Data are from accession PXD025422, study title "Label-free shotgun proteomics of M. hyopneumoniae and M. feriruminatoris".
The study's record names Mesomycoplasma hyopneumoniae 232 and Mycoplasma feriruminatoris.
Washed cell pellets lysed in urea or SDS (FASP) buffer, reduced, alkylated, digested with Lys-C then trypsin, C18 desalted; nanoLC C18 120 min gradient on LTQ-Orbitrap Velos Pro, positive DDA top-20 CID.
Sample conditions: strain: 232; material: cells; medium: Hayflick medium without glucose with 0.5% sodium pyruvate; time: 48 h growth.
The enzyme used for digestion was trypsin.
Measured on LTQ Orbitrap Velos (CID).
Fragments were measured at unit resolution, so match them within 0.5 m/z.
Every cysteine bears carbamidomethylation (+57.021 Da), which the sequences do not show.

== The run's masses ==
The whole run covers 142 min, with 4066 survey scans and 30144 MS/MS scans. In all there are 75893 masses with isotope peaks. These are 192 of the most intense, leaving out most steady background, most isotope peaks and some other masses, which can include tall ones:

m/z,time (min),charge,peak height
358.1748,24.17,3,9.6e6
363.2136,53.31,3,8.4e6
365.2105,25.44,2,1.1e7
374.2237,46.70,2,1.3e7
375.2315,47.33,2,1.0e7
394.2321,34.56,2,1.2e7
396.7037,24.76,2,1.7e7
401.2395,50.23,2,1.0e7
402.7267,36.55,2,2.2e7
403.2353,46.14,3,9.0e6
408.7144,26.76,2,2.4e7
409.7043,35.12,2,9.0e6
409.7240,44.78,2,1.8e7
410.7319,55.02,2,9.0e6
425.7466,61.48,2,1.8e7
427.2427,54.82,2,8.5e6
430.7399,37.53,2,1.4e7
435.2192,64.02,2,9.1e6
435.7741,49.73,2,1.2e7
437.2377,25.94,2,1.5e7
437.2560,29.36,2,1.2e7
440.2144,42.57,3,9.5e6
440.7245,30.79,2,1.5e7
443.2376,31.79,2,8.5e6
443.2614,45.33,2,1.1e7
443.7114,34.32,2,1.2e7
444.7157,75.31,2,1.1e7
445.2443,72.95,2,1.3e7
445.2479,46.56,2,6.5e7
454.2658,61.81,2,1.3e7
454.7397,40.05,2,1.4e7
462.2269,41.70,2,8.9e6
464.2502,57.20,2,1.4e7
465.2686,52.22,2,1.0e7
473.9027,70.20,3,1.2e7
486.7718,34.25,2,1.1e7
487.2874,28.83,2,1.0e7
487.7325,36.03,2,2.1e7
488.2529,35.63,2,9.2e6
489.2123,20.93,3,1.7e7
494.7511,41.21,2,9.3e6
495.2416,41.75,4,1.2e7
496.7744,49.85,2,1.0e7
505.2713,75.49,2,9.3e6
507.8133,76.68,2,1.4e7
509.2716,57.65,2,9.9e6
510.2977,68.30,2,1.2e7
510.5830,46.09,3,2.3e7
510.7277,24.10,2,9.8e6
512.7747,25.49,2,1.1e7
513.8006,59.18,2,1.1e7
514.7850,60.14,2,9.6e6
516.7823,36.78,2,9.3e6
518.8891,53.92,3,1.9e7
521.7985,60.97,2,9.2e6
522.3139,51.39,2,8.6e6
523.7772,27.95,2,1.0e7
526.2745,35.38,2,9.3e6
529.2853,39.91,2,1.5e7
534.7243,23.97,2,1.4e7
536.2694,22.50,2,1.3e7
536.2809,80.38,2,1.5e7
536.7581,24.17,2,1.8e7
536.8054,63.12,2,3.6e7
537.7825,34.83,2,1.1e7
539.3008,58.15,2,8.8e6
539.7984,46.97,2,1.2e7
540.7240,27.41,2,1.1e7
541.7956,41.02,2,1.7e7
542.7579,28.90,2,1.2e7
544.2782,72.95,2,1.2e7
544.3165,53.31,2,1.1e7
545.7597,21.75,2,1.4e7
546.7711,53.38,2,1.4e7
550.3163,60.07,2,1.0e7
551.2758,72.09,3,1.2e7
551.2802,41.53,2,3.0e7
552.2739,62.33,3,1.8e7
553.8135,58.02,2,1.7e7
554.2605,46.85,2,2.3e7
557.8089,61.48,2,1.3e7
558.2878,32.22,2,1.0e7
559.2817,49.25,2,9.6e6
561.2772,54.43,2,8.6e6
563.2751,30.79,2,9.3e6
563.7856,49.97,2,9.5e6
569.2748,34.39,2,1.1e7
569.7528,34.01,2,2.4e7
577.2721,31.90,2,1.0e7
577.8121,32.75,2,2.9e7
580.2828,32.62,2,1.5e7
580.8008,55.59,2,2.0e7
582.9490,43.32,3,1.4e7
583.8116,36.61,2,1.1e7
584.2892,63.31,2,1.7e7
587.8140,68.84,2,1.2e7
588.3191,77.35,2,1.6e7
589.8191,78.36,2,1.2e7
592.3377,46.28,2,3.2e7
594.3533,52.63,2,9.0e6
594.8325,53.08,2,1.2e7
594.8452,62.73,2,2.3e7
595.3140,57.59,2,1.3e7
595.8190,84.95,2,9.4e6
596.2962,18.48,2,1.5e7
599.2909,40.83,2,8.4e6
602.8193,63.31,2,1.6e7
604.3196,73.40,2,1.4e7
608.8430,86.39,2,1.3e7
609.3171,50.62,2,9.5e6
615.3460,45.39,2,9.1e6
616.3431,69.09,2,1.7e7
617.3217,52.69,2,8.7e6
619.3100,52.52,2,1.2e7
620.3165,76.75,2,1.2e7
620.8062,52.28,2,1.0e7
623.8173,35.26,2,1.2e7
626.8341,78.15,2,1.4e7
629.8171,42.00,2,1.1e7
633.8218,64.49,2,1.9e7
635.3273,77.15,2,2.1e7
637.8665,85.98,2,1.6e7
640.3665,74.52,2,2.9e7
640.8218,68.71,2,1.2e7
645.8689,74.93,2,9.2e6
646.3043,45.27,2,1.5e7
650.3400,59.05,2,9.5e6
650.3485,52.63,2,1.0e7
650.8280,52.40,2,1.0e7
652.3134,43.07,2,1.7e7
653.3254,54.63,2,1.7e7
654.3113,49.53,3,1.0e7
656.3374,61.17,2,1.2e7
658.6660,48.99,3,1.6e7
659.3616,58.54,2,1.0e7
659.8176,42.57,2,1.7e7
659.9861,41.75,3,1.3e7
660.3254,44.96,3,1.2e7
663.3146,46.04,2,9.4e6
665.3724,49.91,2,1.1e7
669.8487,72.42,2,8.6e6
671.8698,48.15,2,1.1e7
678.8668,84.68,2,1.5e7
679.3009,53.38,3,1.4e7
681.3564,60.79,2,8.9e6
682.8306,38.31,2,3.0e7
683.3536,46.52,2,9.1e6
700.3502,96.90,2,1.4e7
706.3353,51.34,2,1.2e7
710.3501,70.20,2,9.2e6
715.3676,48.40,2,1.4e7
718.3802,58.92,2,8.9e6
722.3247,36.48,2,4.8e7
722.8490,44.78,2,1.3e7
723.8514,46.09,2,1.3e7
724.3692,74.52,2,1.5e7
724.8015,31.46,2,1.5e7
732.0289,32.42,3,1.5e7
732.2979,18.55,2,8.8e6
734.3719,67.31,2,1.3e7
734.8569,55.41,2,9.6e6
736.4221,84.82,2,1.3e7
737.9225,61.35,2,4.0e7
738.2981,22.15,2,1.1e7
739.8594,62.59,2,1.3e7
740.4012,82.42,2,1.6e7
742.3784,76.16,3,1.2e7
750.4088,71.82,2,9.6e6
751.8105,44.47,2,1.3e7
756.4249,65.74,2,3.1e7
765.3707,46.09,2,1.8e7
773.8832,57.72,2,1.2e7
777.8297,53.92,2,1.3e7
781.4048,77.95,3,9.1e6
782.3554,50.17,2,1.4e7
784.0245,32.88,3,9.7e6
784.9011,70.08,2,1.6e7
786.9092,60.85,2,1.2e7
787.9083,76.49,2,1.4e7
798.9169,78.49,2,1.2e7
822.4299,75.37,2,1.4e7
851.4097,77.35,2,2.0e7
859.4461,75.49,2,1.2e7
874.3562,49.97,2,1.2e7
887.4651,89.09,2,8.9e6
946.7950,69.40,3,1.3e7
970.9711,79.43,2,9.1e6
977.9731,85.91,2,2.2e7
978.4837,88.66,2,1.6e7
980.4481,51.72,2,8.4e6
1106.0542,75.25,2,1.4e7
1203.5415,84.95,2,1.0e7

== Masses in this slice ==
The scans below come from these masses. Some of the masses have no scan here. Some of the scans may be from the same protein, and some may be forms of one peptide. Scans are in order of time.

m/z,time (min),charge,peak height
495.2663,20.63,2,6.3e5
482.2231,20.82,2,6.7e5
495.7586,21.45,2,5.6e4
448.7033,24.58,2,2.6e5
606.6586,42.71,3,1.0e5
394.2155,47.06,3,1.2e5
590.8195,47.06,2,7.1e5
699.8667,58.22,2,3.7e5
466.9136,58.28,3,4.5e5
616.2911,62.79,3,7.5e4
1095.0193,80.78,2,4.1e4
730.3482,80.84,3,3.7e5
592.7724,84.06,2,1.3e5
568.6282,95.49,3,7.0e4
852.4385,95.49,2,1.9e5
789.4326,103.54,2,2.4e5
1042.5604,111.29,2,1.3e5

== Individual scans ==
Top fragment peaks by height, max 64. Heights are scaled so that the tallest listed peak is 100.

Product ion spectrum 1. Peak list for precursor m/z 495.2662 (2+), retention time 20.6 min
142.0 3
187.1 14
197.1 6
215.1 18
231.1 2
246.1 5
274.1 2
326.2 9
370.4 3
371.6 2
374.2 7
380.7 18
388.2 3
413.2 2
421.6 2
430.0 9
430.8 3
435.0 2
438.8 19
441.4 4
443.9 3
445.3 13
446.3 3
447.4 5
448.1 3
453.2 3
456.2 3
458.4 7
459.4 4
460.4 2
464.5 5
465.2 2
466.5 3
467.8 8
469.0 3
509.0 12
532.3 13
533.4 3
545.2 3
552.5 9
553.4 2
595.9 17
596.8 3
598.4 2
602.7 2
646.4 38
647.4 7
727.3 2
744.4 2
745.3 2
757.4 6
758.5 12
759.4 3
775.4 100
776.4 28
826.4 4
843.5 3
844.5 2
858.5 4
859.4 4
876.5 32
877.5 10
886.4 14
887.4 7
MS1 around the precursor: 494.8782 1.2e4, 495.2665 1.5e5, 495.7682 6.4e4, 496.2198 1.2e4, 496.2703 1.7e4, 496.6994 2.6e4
Suggested sequence: ITENSAQVK (99%)
Peak labels: 187.1 a2+, 197.1 b2-H2O+, 215.1 b2+, 246.1 y2+, 326.2 b3-H2O+, 374.2 y3+, 388.2 y7++, 430.0 y8-H2O++, 438.8 y8++, 445.3 y4+, 446.3 y4+ isotope, 532.3 y5+, 533.4 y5+ isotope, 545.2 b5+, 598.4 b6-H2O+, 646.4 y6+, 647.4 y6+ isotope, 727.3 b7-NH3+, 744.4 b7+, 757.4 y7-H2O+, 758.5 y7-NH3+, 759.4 y7-NH3+ isotope, 775.4 y7+, 776.4 y7+ isotope, 826.4 b8-NH3+, 843.5 b8+, 844.5 b8+ isotope, 858.5 y8-H2O+, 859.4 y8-NH3+, 876.5 y8+, 877.5 y8+ isotope

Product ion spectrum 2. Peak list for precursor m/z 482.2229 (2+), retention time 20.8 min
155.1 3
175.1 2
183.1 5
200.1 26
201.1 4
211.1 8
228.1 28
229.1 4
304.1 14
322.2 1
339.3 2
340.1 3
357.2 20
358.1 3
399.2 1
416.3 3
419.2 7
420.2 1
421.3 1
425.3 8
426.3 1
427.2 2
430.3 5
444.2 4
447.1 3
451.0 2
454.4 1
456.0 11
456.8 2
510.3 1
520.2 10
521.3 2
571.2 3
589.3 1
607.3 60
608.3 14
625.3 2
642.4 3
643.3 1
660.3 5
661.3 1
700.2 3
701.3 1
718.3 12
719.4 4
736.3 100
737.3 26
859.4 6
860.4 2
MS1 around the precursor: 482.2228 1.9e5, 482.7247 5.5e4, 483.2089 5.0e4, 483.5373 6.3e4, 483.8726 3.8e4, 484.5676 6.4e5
Suggested sequence: NLESTDER (99%)
Peak labels: 175.1 y1+, 200.1 a2+, 211.1 b2-NH3+, 228.1 b2+, 304.1 y2+, 340.1 b3-NH3+, 357.2 b3+, 358.1 b3+ isotope, 419.2 y3+, 420.2 y3+ isotope, 425.3 y7++, 444.2 b4+, 520.2 y4+, 521.3 y4+ isotope, 607.3 y5+, 608.3 y5+ isotope, 642.4 b6-H2O+, 660.3 b6+, 661.3 b6+ isotope, 718.3 y6-H2O+, 719.4 y6-H2O+ isotope, 736.3 y6+, 737.3 y6+ isotope

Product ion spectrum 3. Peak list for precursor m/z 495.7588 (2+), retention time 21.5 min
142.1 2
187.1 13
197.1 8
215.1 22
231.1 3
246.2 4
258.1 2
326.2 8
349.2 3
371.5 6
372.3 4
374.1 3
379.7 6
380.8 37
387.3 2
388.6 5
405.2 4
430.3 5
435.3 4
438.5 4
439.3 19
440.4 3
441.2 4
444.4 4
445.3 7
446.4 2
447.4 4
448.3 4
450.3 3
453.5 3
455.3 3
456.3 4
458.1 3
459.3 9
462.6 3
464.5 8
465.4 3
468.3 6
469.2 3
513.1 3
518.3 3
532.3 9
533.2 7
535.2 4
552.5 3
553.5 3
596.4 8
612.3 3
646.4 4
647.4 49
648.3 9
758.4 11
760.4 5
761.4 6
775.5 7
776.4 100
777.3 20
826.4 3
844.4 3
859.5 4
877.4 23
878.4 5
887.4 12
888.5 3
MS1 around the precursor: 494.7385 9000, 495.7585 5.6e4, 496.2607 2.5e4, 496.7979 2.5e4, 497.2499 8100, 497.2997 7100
Compared with scan 1, this peptide measures about 0.99 Da heavier. The peaks in common include that scan's b2+, y2+, y4+, y5+ and y8++.
Suggested sequence: ITEN[Deamidated]SAQVK (95%)
Peak labels: 187.1 a2+, 197.1 b2-H2O+, 215.1 b2+, 246.2 y2+, 326.2 b3-H2O+, 439.3 y8++, 441.2 b4-H2O+, 445.3 y4+, 446.4 y4+ isotope, 459.3 b4+, 518.3 a5+, 532.3 y5+, 647.4 y6+, 648.3 y6+ isotope, 758.4 y7-H2O+, 776.4 y7+, 777.3 y7+ isotope, 826.4 b8-H2O+, 844.4 b8+, 859.5 y8-H2O+, 877.4 y8+, 878.4 y8+ isotope

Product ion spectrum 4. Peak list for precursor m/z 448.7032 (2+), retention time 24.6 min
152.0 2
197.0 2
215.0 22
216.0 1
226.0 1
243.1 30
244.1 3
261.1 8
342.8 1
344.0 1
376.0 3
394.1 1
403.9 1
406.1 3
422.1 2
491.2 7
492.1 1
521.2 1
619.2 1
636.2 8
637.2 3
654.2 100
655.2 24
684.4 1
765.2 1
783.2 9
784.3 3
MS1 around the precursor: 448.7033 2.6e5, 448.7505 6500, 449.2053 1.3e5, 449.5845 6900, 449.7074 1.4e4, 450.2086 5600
Suggested sequence: LEYDDNK (99%)
Peak labels: 215.0 a2+, 243.1 b2+, 261.1 y2+, 376.0 y3+, 406.1 b3+, 491.2 y4+, 492.1 y4+ isotope, 521.2 b4+, 654.2 y5+, 655.2 y5+ isotope, 783.2 y6+, 784.3 y6+ isotope

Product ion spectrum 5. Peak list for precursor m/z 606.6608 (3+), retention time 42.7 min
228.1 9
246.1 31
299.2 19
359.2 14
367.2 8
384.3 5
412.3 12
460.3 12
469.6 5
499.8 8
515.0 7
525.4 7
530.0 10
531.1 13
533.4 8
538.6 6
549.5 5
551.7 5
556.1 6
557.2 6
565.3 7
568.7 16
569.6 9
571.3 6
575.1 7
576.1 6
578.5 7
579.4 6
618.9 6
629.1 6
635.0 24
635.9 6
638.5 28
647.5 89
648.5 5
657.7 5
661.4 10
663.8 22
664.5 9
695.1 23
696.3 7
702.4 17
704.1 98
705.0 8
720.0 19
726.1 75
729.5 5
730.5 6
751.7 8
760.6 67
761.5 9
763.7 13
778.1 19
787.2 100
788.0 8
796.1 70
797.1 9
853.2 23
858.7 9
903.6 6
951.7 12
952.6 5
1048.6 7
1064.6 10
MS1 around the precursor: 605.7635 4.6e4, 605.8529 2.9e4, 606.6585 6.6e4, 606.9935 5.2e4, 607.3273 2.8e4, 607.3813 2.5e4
Suggested sequence: INALLGTHTHVQTADAR (99%)
Peak labels: 228.1 b2+, 246.1 y2+, 299.2 b3+, 412.3 b4+, 499.8 y9++, 525.4 b5+, 530.0 b10++, 531.1 y15+++, 533.4 y5+, 565.3 b6-NH3+, 568.7 y10++, 618.9 y11++, 638.5 y12-H2O++, 647.5 y12++, 661.4 y6+, 695.1 y13-H2O++, 704.1 y13++, 729.5 b14++, 760.6 y14++ or y7+, 778.1 b15-H2O++, 787.2 b15++, 796.1 y15++, 853.2 y16++

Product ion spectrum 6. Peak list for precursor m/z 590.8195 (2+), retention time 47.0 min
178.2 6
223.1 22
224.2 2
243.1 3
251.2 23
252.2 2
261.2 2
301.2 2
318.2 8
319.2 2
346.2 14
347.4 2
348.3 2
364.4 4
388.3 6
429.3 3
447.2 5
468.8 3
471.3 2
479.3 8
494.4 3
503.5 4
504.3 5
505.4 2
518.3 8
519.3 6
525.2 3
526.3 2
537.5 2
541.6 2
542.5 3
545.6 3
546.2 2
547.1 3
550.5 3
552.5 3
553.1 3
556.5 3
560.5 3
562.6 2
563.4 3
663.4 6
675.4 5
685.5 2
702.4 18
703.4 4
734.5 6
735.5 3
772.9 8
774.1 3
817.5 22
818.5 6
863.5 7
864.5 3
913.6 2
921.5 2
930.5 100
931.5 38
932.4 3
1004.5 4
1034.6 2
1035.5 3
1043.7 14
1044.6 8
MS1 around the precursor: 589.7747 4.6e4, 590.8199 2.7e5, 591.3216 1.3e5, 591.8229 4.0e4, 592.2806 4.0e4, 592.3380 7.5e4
Suggested sequence: HILDLAAEGNK (99%)
Peak labels: 223.1 a2+, 243.1 y2-H2O+, 251.2 b2+, 261.2 y2+, 301.2 y3-NH3+, 318.2 y3+, 346.2 b3-H2O+, 364.4 b3+, 429.3 y4-H2O+, 447.2 y4+, 479.3 b4+, 518.3 y5+, 663.4 b6+, 702.4 y7+, 703.4 y7+ isotope, 734.5 b7+, 735.5 b7+ isotope, 817.5 y8+, 818.5 y8+ isotope, 863.5 b8+, 864.5 b8+ isotope, 913.6 y9-NH3+, 930.5 y9+, 931.5 y9+ isotope, 1034.6 b10+, 1043.7 y10+, 1044.6 y10+ isotope

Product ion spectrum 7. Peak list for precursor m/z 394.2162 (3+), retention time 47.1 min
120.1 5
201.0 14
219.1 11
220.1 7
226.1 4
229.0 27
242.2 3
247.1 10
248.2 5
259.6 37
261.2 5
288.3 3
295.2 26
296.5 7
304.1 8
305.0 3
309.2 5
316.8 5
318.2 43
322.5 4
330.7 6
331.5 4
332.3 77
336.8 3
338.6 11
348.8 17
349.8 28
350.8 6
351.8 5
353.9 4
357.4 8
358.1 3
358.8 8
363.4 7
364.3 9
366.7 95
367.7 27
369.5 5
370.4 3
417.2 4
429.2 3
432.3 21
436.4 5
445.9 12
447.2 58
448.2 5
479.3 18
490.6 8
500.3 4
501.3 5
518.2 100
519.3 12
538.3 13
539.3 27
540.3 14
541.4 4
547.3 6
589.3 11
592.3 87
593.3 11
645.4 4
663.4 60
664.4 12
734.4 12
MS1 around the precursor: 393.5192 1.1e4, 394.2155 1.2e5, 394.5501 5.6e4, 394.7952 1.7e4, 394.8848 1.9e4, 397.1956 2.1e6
The same neutral mass as scan 6, at another charge and at about the same time. The peaks in common include scan 6's b3+, b4+, b6+, b7+, y2+, y3+, y4+ and y5+.
Suggested sequence: HILDLAAEGNK (99%)
Peak labels: 259.6 y5++, 261.2 y2+, 295.2 y6++, 318.2 y3+, 332.3 b6++, 358.8 b7-H2O++, 364.3 b3+, 429.2 y4-H2O+, 432.3 b8++, 447.2 y4+, 448.2 y4+ isotope, 479.3 b4+, 500.3 y5-H2O+, 501.3 y5-NH3+, 518.2 y5+, 519.3 y5+ isotope, 589.3 y6+, 592.3 b5+, 593.3 b5+ isotope, 663.4 b6+, 664.4 b6+ isotope, 734.4 b7+

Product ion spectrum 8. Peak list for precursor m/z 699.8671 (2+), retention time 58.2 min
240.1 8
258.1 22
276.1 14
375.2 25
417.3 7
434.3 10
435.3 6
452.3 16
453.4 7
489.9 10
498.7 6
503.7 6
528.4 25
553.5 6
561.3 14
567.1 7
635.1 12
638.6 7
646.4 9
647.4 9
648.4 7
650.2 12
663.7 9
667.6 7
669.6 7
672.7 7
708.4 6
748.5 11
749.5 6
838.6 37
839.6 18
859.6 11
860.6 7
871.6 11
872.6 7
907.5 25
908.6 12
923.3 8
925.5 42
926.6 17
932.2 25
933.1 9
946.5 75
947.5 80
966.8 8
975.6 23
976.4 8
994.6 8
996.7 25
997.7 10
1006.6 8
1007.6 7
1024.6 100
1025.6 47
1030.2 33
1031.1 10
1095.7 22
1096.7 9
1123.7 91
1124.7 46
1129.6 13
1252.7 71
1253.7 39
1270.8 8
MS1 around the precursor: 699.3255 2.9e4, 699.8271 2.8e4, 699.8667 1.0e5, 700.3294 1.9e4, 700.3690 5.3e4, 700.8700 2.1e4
Suggested sequence: IREEYFSVVEK (99%)
Peak labels: 276.1 y2+, 375.2 y3+, 528.4 b4+, 561.3 y5+, 708.4 y6+, 838.6 b6+, 839.6 b6+ isotope, 871.6 y7+, 872.6 y7+ isotope, 907.5 b7-H2O+, 908.6 b7-H2O+ isotope, 925.5 b7+, 926.6 b7+ isotope, 1006.6 b8-H2O+, 1024.6 b8+, 1025.6 b8+ isotope, 1095.7 a9+, 1123.7 b9+, 1124.7 b9+ isotope, 1129.6 y9+, 1252.7 b10+, 1253.7 b10+ isotope

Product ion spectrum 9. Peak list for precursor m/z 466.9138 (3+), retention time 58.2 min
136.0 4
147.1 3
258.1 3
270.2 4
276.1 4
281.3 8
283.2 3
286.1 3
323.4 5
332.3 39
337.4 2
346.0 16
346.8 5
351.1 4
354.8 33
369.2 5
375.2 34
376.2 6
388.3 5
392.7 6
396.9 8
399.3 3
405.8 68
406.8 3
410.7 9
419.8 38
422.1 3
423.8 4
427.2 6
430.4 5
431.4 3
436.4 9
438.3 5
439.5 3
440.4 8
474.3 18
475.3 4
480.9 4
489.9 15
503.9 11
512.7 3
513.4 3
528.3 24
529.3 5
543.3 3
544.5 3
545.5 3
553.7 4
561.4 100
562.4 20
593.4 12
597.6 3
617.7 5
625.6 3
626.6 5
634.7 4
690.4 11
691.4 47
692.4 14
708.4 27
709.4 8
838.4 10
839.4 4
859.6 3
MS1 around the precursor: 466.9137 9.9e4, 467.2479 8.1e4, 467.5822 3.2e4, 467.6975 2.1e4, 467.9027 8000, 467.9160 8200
Same neutral mass as scan 8, in a different charge state and at about the same time. Shared peaks include that scan's b4+, b6+, y2+, y3+, y5+ and y6+.
Suggested sequence: IREEYFSVVEK (99%)
Peak labels: 147.1 y1+, 270.2 b2+, 276.1 y2+, 281.3 y5++, 354.8 y6++, 375.2 y3+, 376.2 y3+ isotope, 399.3 b3+, 410.7 b6-H2O++, 419.8 b6++, 436.4 y7++, 474.3 y4+, 475.3 y4+ isotope, 503.9 b8-H2O++, 512.7 b8++, 528.3 b4+, 529.3 b4+ isotope, 543.3 y5-H2O+, 561.4 y5+, 690.4 y6-H2O+, 691.4 b5+, 692.4 b5+ isotope, 708.4 y6+, 709.4 y6+ isotope, 838.4 b6+, 839.4 b6+ isotope

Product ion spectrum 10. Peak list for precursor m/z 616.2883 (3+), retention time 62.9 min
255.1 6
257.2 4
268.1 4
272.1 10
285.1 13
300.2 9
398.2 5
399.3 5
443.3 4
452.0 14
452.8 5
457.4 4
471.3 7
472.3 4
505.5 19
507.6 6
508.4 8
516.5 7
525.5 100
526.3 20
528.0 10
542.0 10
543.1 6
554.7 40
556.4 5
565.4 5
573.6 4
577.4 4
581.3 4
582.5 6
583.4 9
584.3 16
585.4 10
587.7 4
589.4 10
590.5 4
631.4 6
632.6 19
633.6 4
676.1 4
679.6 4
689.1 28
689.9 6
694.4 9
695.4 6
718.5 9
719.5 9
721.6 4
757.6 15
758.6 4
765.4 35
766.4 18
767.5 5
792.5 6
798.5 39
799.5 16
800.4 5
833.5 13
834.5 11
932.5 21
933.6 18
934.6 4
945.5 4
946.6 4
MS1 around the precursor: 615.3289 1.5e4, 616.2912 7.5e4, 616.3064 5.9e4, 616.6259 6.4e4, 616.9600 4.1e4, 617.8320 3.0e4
Suggested sequence: ADFHIVDFHAETTSEK (90%)
Peak labels: 452.0 y8++, 471.3 b4+, 505.5 y13+++, 525.5 y9++, 542.0 b9++, 554.7 y14+++, 565.4 y5+, 577.4 b10++, 584.3 b5+, 632.6 y11++, 689.1 y12++, 694.4 y6+, 757.6 y13++, 765.4 y7+, 766.4 y7+ isotope, 798.5 b7+, 799.5 b7+ isotope, 945.5 b8+

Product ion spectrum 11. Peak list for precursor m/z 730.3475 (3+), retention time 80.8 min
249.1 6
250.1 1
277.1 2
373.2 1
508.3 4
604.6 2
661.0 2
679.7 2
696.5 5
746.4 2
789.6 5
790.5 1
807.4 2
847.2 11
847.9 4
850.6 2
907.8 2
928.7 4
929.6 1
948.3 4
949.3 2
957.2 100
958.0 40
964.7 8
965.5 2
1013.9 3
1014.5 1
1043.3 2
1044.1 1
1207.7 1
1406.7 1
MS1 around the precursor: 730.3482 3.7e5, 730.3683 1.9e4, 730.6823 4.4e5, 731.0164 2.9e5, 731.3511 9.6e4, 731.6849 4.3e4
Suggested sequence: YIGYDSVAIGNHEFDYGIR (99%)
Peak labels: 277.1 b2+, 508.3 y4+, 604.6 y10++, 696.5 y12++, 789.6 y14++, 847.2 y15++, 928.7 y16++, 957.2 y17++, 1013.9 y18++

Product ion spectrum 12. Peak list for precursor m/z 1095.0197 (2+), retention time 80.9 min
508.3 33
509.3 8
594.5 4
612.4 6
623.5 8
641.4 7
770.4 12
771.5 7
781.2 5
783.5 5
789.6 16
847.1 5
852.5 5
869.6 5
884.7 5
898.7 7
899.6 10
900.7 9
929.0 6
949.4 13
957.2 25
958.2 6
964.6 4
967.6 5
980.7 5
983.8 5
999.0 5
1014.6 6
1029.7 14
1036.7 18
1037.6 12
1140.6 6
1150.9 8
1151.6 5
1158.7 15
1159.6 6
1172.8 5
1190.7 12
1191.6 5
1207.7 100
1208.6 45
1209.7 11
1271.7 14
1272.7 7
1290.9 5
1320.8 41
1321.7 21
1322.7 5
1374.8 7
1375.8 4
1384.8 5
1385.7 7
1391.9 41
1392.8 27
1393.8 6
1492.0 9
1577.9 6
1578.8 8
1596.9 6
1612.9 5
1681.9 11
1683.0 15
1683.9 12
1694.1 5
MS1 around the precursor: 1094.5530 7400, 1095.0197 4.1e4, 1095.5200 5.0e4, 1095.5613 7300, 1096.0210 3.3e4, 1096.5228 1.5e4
The same neutral mass as scan 11, in a different charge state and at about the same time. Shared peaks include scan 11's y4+, y14++, y15++ and y17++.
Suggested sequence: YIGYDSVAIGNHEFDYGIR (99%)
Peak labels: 508.3 y4+, 509.3 y4+ isotope, 594.5 b5-H2O+, 612.4 b5+, 623.5 y5+, 770.4 y6+, 771.5 y6+ isotope, 789.6 y14++, 847.1 y15++, 869.6 b8+, 899.6 y7+, 957.2 y17++, 964.6 b9-H2O+, 1036.7 y8+, 1037.6 y8+ isotope, 1190.7 y10-NH3+, 1191.6 y10-NH3+ isotope, 1207.7 y10+, 1208.6 y10+ isotope, 1290.9 b12+, 1320.8 y11+, 1321.7 y11+ isotope, 1374.8 y12-NH3+, 1375.8 y12-NH3+ isotope, 1391.9 y12+, 1392.8 y12+ isotope, 1577.9 y14+, 1681.9 b15+

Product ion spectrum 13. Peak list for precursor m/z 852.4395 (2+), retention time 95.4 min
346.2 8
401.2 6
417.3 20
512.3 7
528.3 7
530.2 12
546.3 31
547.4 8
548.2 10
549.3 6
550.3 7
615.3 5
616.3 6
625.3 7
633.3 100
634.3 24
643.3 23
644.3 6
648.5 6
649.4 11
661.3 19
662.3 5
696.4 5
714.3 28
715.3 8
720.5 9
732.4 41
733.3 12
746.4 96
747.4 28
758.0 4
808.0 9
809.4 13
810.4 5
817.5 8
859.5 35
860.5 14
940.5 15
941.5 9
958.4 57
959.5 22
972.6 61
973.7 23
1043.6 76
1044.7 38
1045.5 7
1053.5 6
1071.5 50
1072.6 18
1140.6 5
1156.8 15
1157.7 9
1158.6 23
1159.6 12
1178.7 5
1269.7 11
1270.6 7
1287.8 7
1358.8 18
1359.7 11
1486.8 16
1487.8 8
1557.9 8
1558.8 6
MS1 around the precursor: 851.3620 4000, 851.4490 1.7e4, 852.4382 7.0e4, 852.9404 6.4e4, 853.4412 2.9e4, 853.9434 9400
Suggested sequence: SDTDEIAIIISEAQAK (99%)
Peak labels: 346.2 y3+, 401.2 b4-H2O+, 417.3 y4+, 528.3 y5-H2O+, 530.2 b5-H2O+, 546.3 y5+, 547.4 y5+ isotope, 548.2 b5+, 615.3 y6-H2O+, 616.3 y6-NH3+, 633.3 y6+, 634.3 y6+ isotope, 643.3 b6-H2O+, 644.3 b6-H2O+ isotope, 661.3 b6+, 662.3 b6+ isotope, 714.3 b7-H2O+, 715.3 b7-H2O+ isotope, 732.4 b7+, 733.3 b7+ isotope, 746.4 y7+, 747.4 y7+ isotope, 817.5 a8+, 859.5 y8+, 860.5 y8+ isotope, 940.5 b9-H2O+, 941.5 b9-H2O+ isotope, 958.4 b9+, 959.5 b9+ isotope, 972.6 y9+, 973.7 y9+ isotope, 1043.6 y10+, 1044.7 y10+ isotope, 1053.5 b10-H2O+, 1071.5 b10+, 1072.6 b10+ isotope, 1140.6 b11-H2O+, 1156.8 y11+, 1157.7 y11+ isotope, 1158.6 b11+, 1159.6 b11+ isotope, 1269.7 b12-H2O+, 1270.6 b12-H2O+ isotope, 1287.8 b12+, 1358.8 b13+, 1359.7 b13+ isotope, 1486.8 b14+, 1487.8 b14+ isotope, 1557.9 b15+, 1558.8 b15+ isotope

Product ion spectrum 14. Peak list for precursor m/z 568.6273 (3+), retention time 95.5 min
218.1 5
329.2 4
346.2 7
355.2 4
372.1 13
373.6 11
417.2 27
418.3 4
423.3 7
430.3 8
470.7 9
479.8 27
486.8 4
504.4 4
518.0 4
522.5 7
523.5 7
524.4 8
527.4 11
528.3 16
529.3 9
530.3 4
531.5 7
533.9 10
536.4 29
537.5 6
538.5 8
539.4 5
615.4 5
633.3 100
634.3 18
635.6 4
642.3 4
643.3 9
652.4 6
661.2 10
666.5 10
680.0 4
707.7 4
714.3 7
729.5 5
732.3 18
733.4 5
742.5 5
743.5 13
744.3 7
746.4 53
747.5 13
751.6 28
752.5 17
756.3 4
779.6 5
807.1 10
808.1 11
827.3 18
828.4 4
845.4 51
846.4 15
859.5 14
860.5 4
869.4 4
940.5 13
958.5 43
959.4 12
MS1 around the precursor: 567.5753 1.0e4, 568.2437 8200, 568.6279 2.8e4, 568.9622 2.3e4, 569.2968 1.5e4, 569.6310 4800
The same neutral mass as scan 13, in a different charge state and at about the same time. Recurring here: scan 13's b6+, b7+, b9+, y3+, y4+, y6+, y7+ and y8+.
Suggested sequence: SDTDEIAIIISEAQAK (99%)
Peak labels: 218.1 y2+, 329.2 y3-NH3+, 346.2 y3+, 417.2 y4+, 418.3 y4+ isotope, 423.3 b8++, 430.3 y8++, 470.7 b9-H2O++, 479.8 b9++, 486.8 y9++, 522.5 y10++, 527.4 b10-H2O++, 528.3 y5-H2O+, 536.4 b10++, 615.4 y6-H2O+, 633.3 y6+, 634.3 y6+ isotope, 643.3 y12++ or b6-H2O+, 661.2 b6+, 680.0 b13++, 714.3 b7-H2O+, 732.3 b7+, 733.4 b7+ isotope, 746.4 y7+, 747.5 y7+ isotope, 751.6 y14++, 845.4 b8+, 846.4 b8+ isotope, 859.5 y8+, 860.5 y8+ isotope, 940.5 b9-H2O+, 958.5 b9+, 959.4 b9+ isotope

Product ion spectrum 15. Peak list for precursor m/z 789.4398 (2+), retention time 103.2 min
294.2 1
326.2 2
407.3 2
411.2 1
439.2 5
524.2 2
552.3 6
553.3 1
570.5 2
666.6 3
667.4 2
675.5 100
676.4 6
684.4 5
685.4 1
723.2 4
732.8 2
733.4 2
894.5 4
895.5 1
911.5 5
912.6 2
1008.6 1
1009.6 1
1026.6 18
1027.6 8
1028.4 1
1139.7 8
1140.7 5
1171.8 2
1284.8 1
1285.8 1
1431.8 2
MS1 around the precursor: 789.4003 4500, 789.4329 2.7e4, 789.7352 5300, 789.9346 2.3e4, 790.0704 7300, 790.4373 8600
Suggested sequence: IDPLIDQVNYLFK (90%)
Peak labels: 326.2 b3+, 407.3 y3+, 439.2 b4+, 675.5 y11++, 684.4 y5+, 685.4 y5+ isotope, 911.5 y7+, 912.6 y7+ isotope, 1026.6 y8+, 1027.6 y8+ isotope, 1139.7 y9+, 1140.7 y9+ isotope, 1171.8 b10+, 1284.8 b11+, 1285.8 b11+ isotope, 1431.8 b12+

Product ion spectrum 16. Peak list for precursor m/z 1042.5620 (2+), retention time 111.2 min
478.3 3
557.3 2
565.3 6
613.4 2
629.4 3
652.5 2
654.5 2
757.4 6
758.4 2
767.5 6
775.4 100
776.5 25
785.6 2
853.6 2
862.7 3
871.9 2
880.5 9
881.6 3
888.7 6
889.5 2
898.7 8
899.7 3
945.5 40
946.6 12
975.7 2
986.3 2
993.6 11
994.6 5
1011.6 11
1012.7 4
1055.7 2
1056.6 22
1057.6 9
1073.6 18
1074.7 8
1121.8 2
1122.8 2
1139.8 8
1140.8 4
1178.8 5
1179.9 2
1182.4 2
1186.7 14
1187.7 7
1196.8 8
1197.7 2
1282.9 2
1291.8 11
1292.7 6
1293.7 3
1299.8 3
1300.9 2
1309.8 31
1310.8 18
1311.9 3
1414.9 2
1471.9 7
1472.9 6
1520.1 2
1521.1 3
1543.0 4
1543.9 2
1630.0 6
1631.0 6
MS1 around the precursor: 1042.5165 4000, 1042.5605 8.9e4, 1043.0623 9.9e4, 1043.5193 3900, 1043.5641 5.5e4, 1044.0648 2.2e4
Suggested sequence: DLLLSAGDLIQGLPLSDTDK (99%)
Peak labels: 478.3 y4+, 565.3 y5+, 613.4 b6+, 652.5 b7-H2O+, 767.5 b8-H2O+, 775.4 y7+, 776.5 y7+ isotope, 785.6 b8+, 880.5 b9-H2O+, 888.7 y8+, 889.5 y8+ isotope, 898.7 b9+, 899.7 b9+ isotope, 945.5 y9+, 946.6 y9+ isotope, 993.6 b10-H2O+, 994.6 b10-H2O+ isotope, 1011.6 b10+, 1012.7 b10+ isotope, 1055.7 y10-H2O+, 1056.6 y10-NH3+, 1057.6 y10-NH3+ isotope, 1073.6 y10+, 1074.7 y10+ isotope, 1121.8 b11-H2O+, 1139.8 b11+, 1140.8 b11+ isotope, 1178.8 b12-H2O+, 1179.9 b12-H2O+ isotope, 1186.7 y11+, 1187.7 y11+ isotope, 1196.8 b12+, 1197.7 b12+ isotope, 1291.8 b13-H2O+, 1299.8 y12+, 1300.9 y12+ isotope, 1309.8 b13+, 1310.8 b13+ isotope, 1414.9 y13+, 1471.9 y14+, 1472.9 y14+ isotope, 1543.0 y15+, 1543.9 y15+ isotope, 1630.0 y16+, 1631.0 y16+ isotope

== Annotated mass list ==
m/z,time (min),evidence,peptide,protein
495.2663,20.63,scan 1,ITENSAQVK,ushA
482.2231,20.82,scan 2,NLESTDER,ushA
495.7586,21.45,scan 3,ITEN[Deamidated]SAQVK,ushA
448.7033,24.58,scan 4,LEYDDNK,ushA
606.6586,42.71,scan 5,INALLGTHTHVQTADAR,mhp449
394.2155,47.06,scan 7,HILDLAAEGNK,ushA
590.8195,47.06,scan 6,HILDLAAEGNK,ushA
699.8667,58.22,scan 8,IREEYFSVVEK,ushA
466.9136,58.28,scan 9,IREEYFSVVEK,ushA
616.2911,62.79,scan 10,ADFHIVDFHAETTSEK,mhp449
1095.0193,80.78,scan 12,YIGYDSVAIGNHEFDYGIR,ushA
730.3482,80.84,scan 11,YIGYDSVAIGNHEFDYGIR,ushA
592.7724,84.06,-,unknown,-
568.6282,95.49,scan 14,SDTDEIAIIISEAQAK,ushA
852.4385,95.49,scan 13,SDTDEIAIIISEAQAK,ushA
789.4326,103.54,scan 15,IDPLIDQVNYLFK,ushA
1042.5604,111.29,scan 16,DLLLSAGDLIQGLPLSDTDK,ushA

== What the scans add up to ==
- Scans 1, 2, 3, 4, 6, 7, 8, 9, 11, 12, 13, 14, 15 and 16: 9 peptides of 5'-nucleotidase (ushA, Q5ZZQ6, Mesomycoplasma hyopneumoniae). These scans cover residues 41-49, 55-65, 87-115, 143-149, 169-188, 198-227 and 253-260 of its 714 residues.
- Scans 5 and 10: 2 peptides of Metallophosphoesterase (mhp449, Q600K6, Mesomycoplasma hyopneumoniae). These scans cover residues 150-165 and 176-192 of its 265 residues.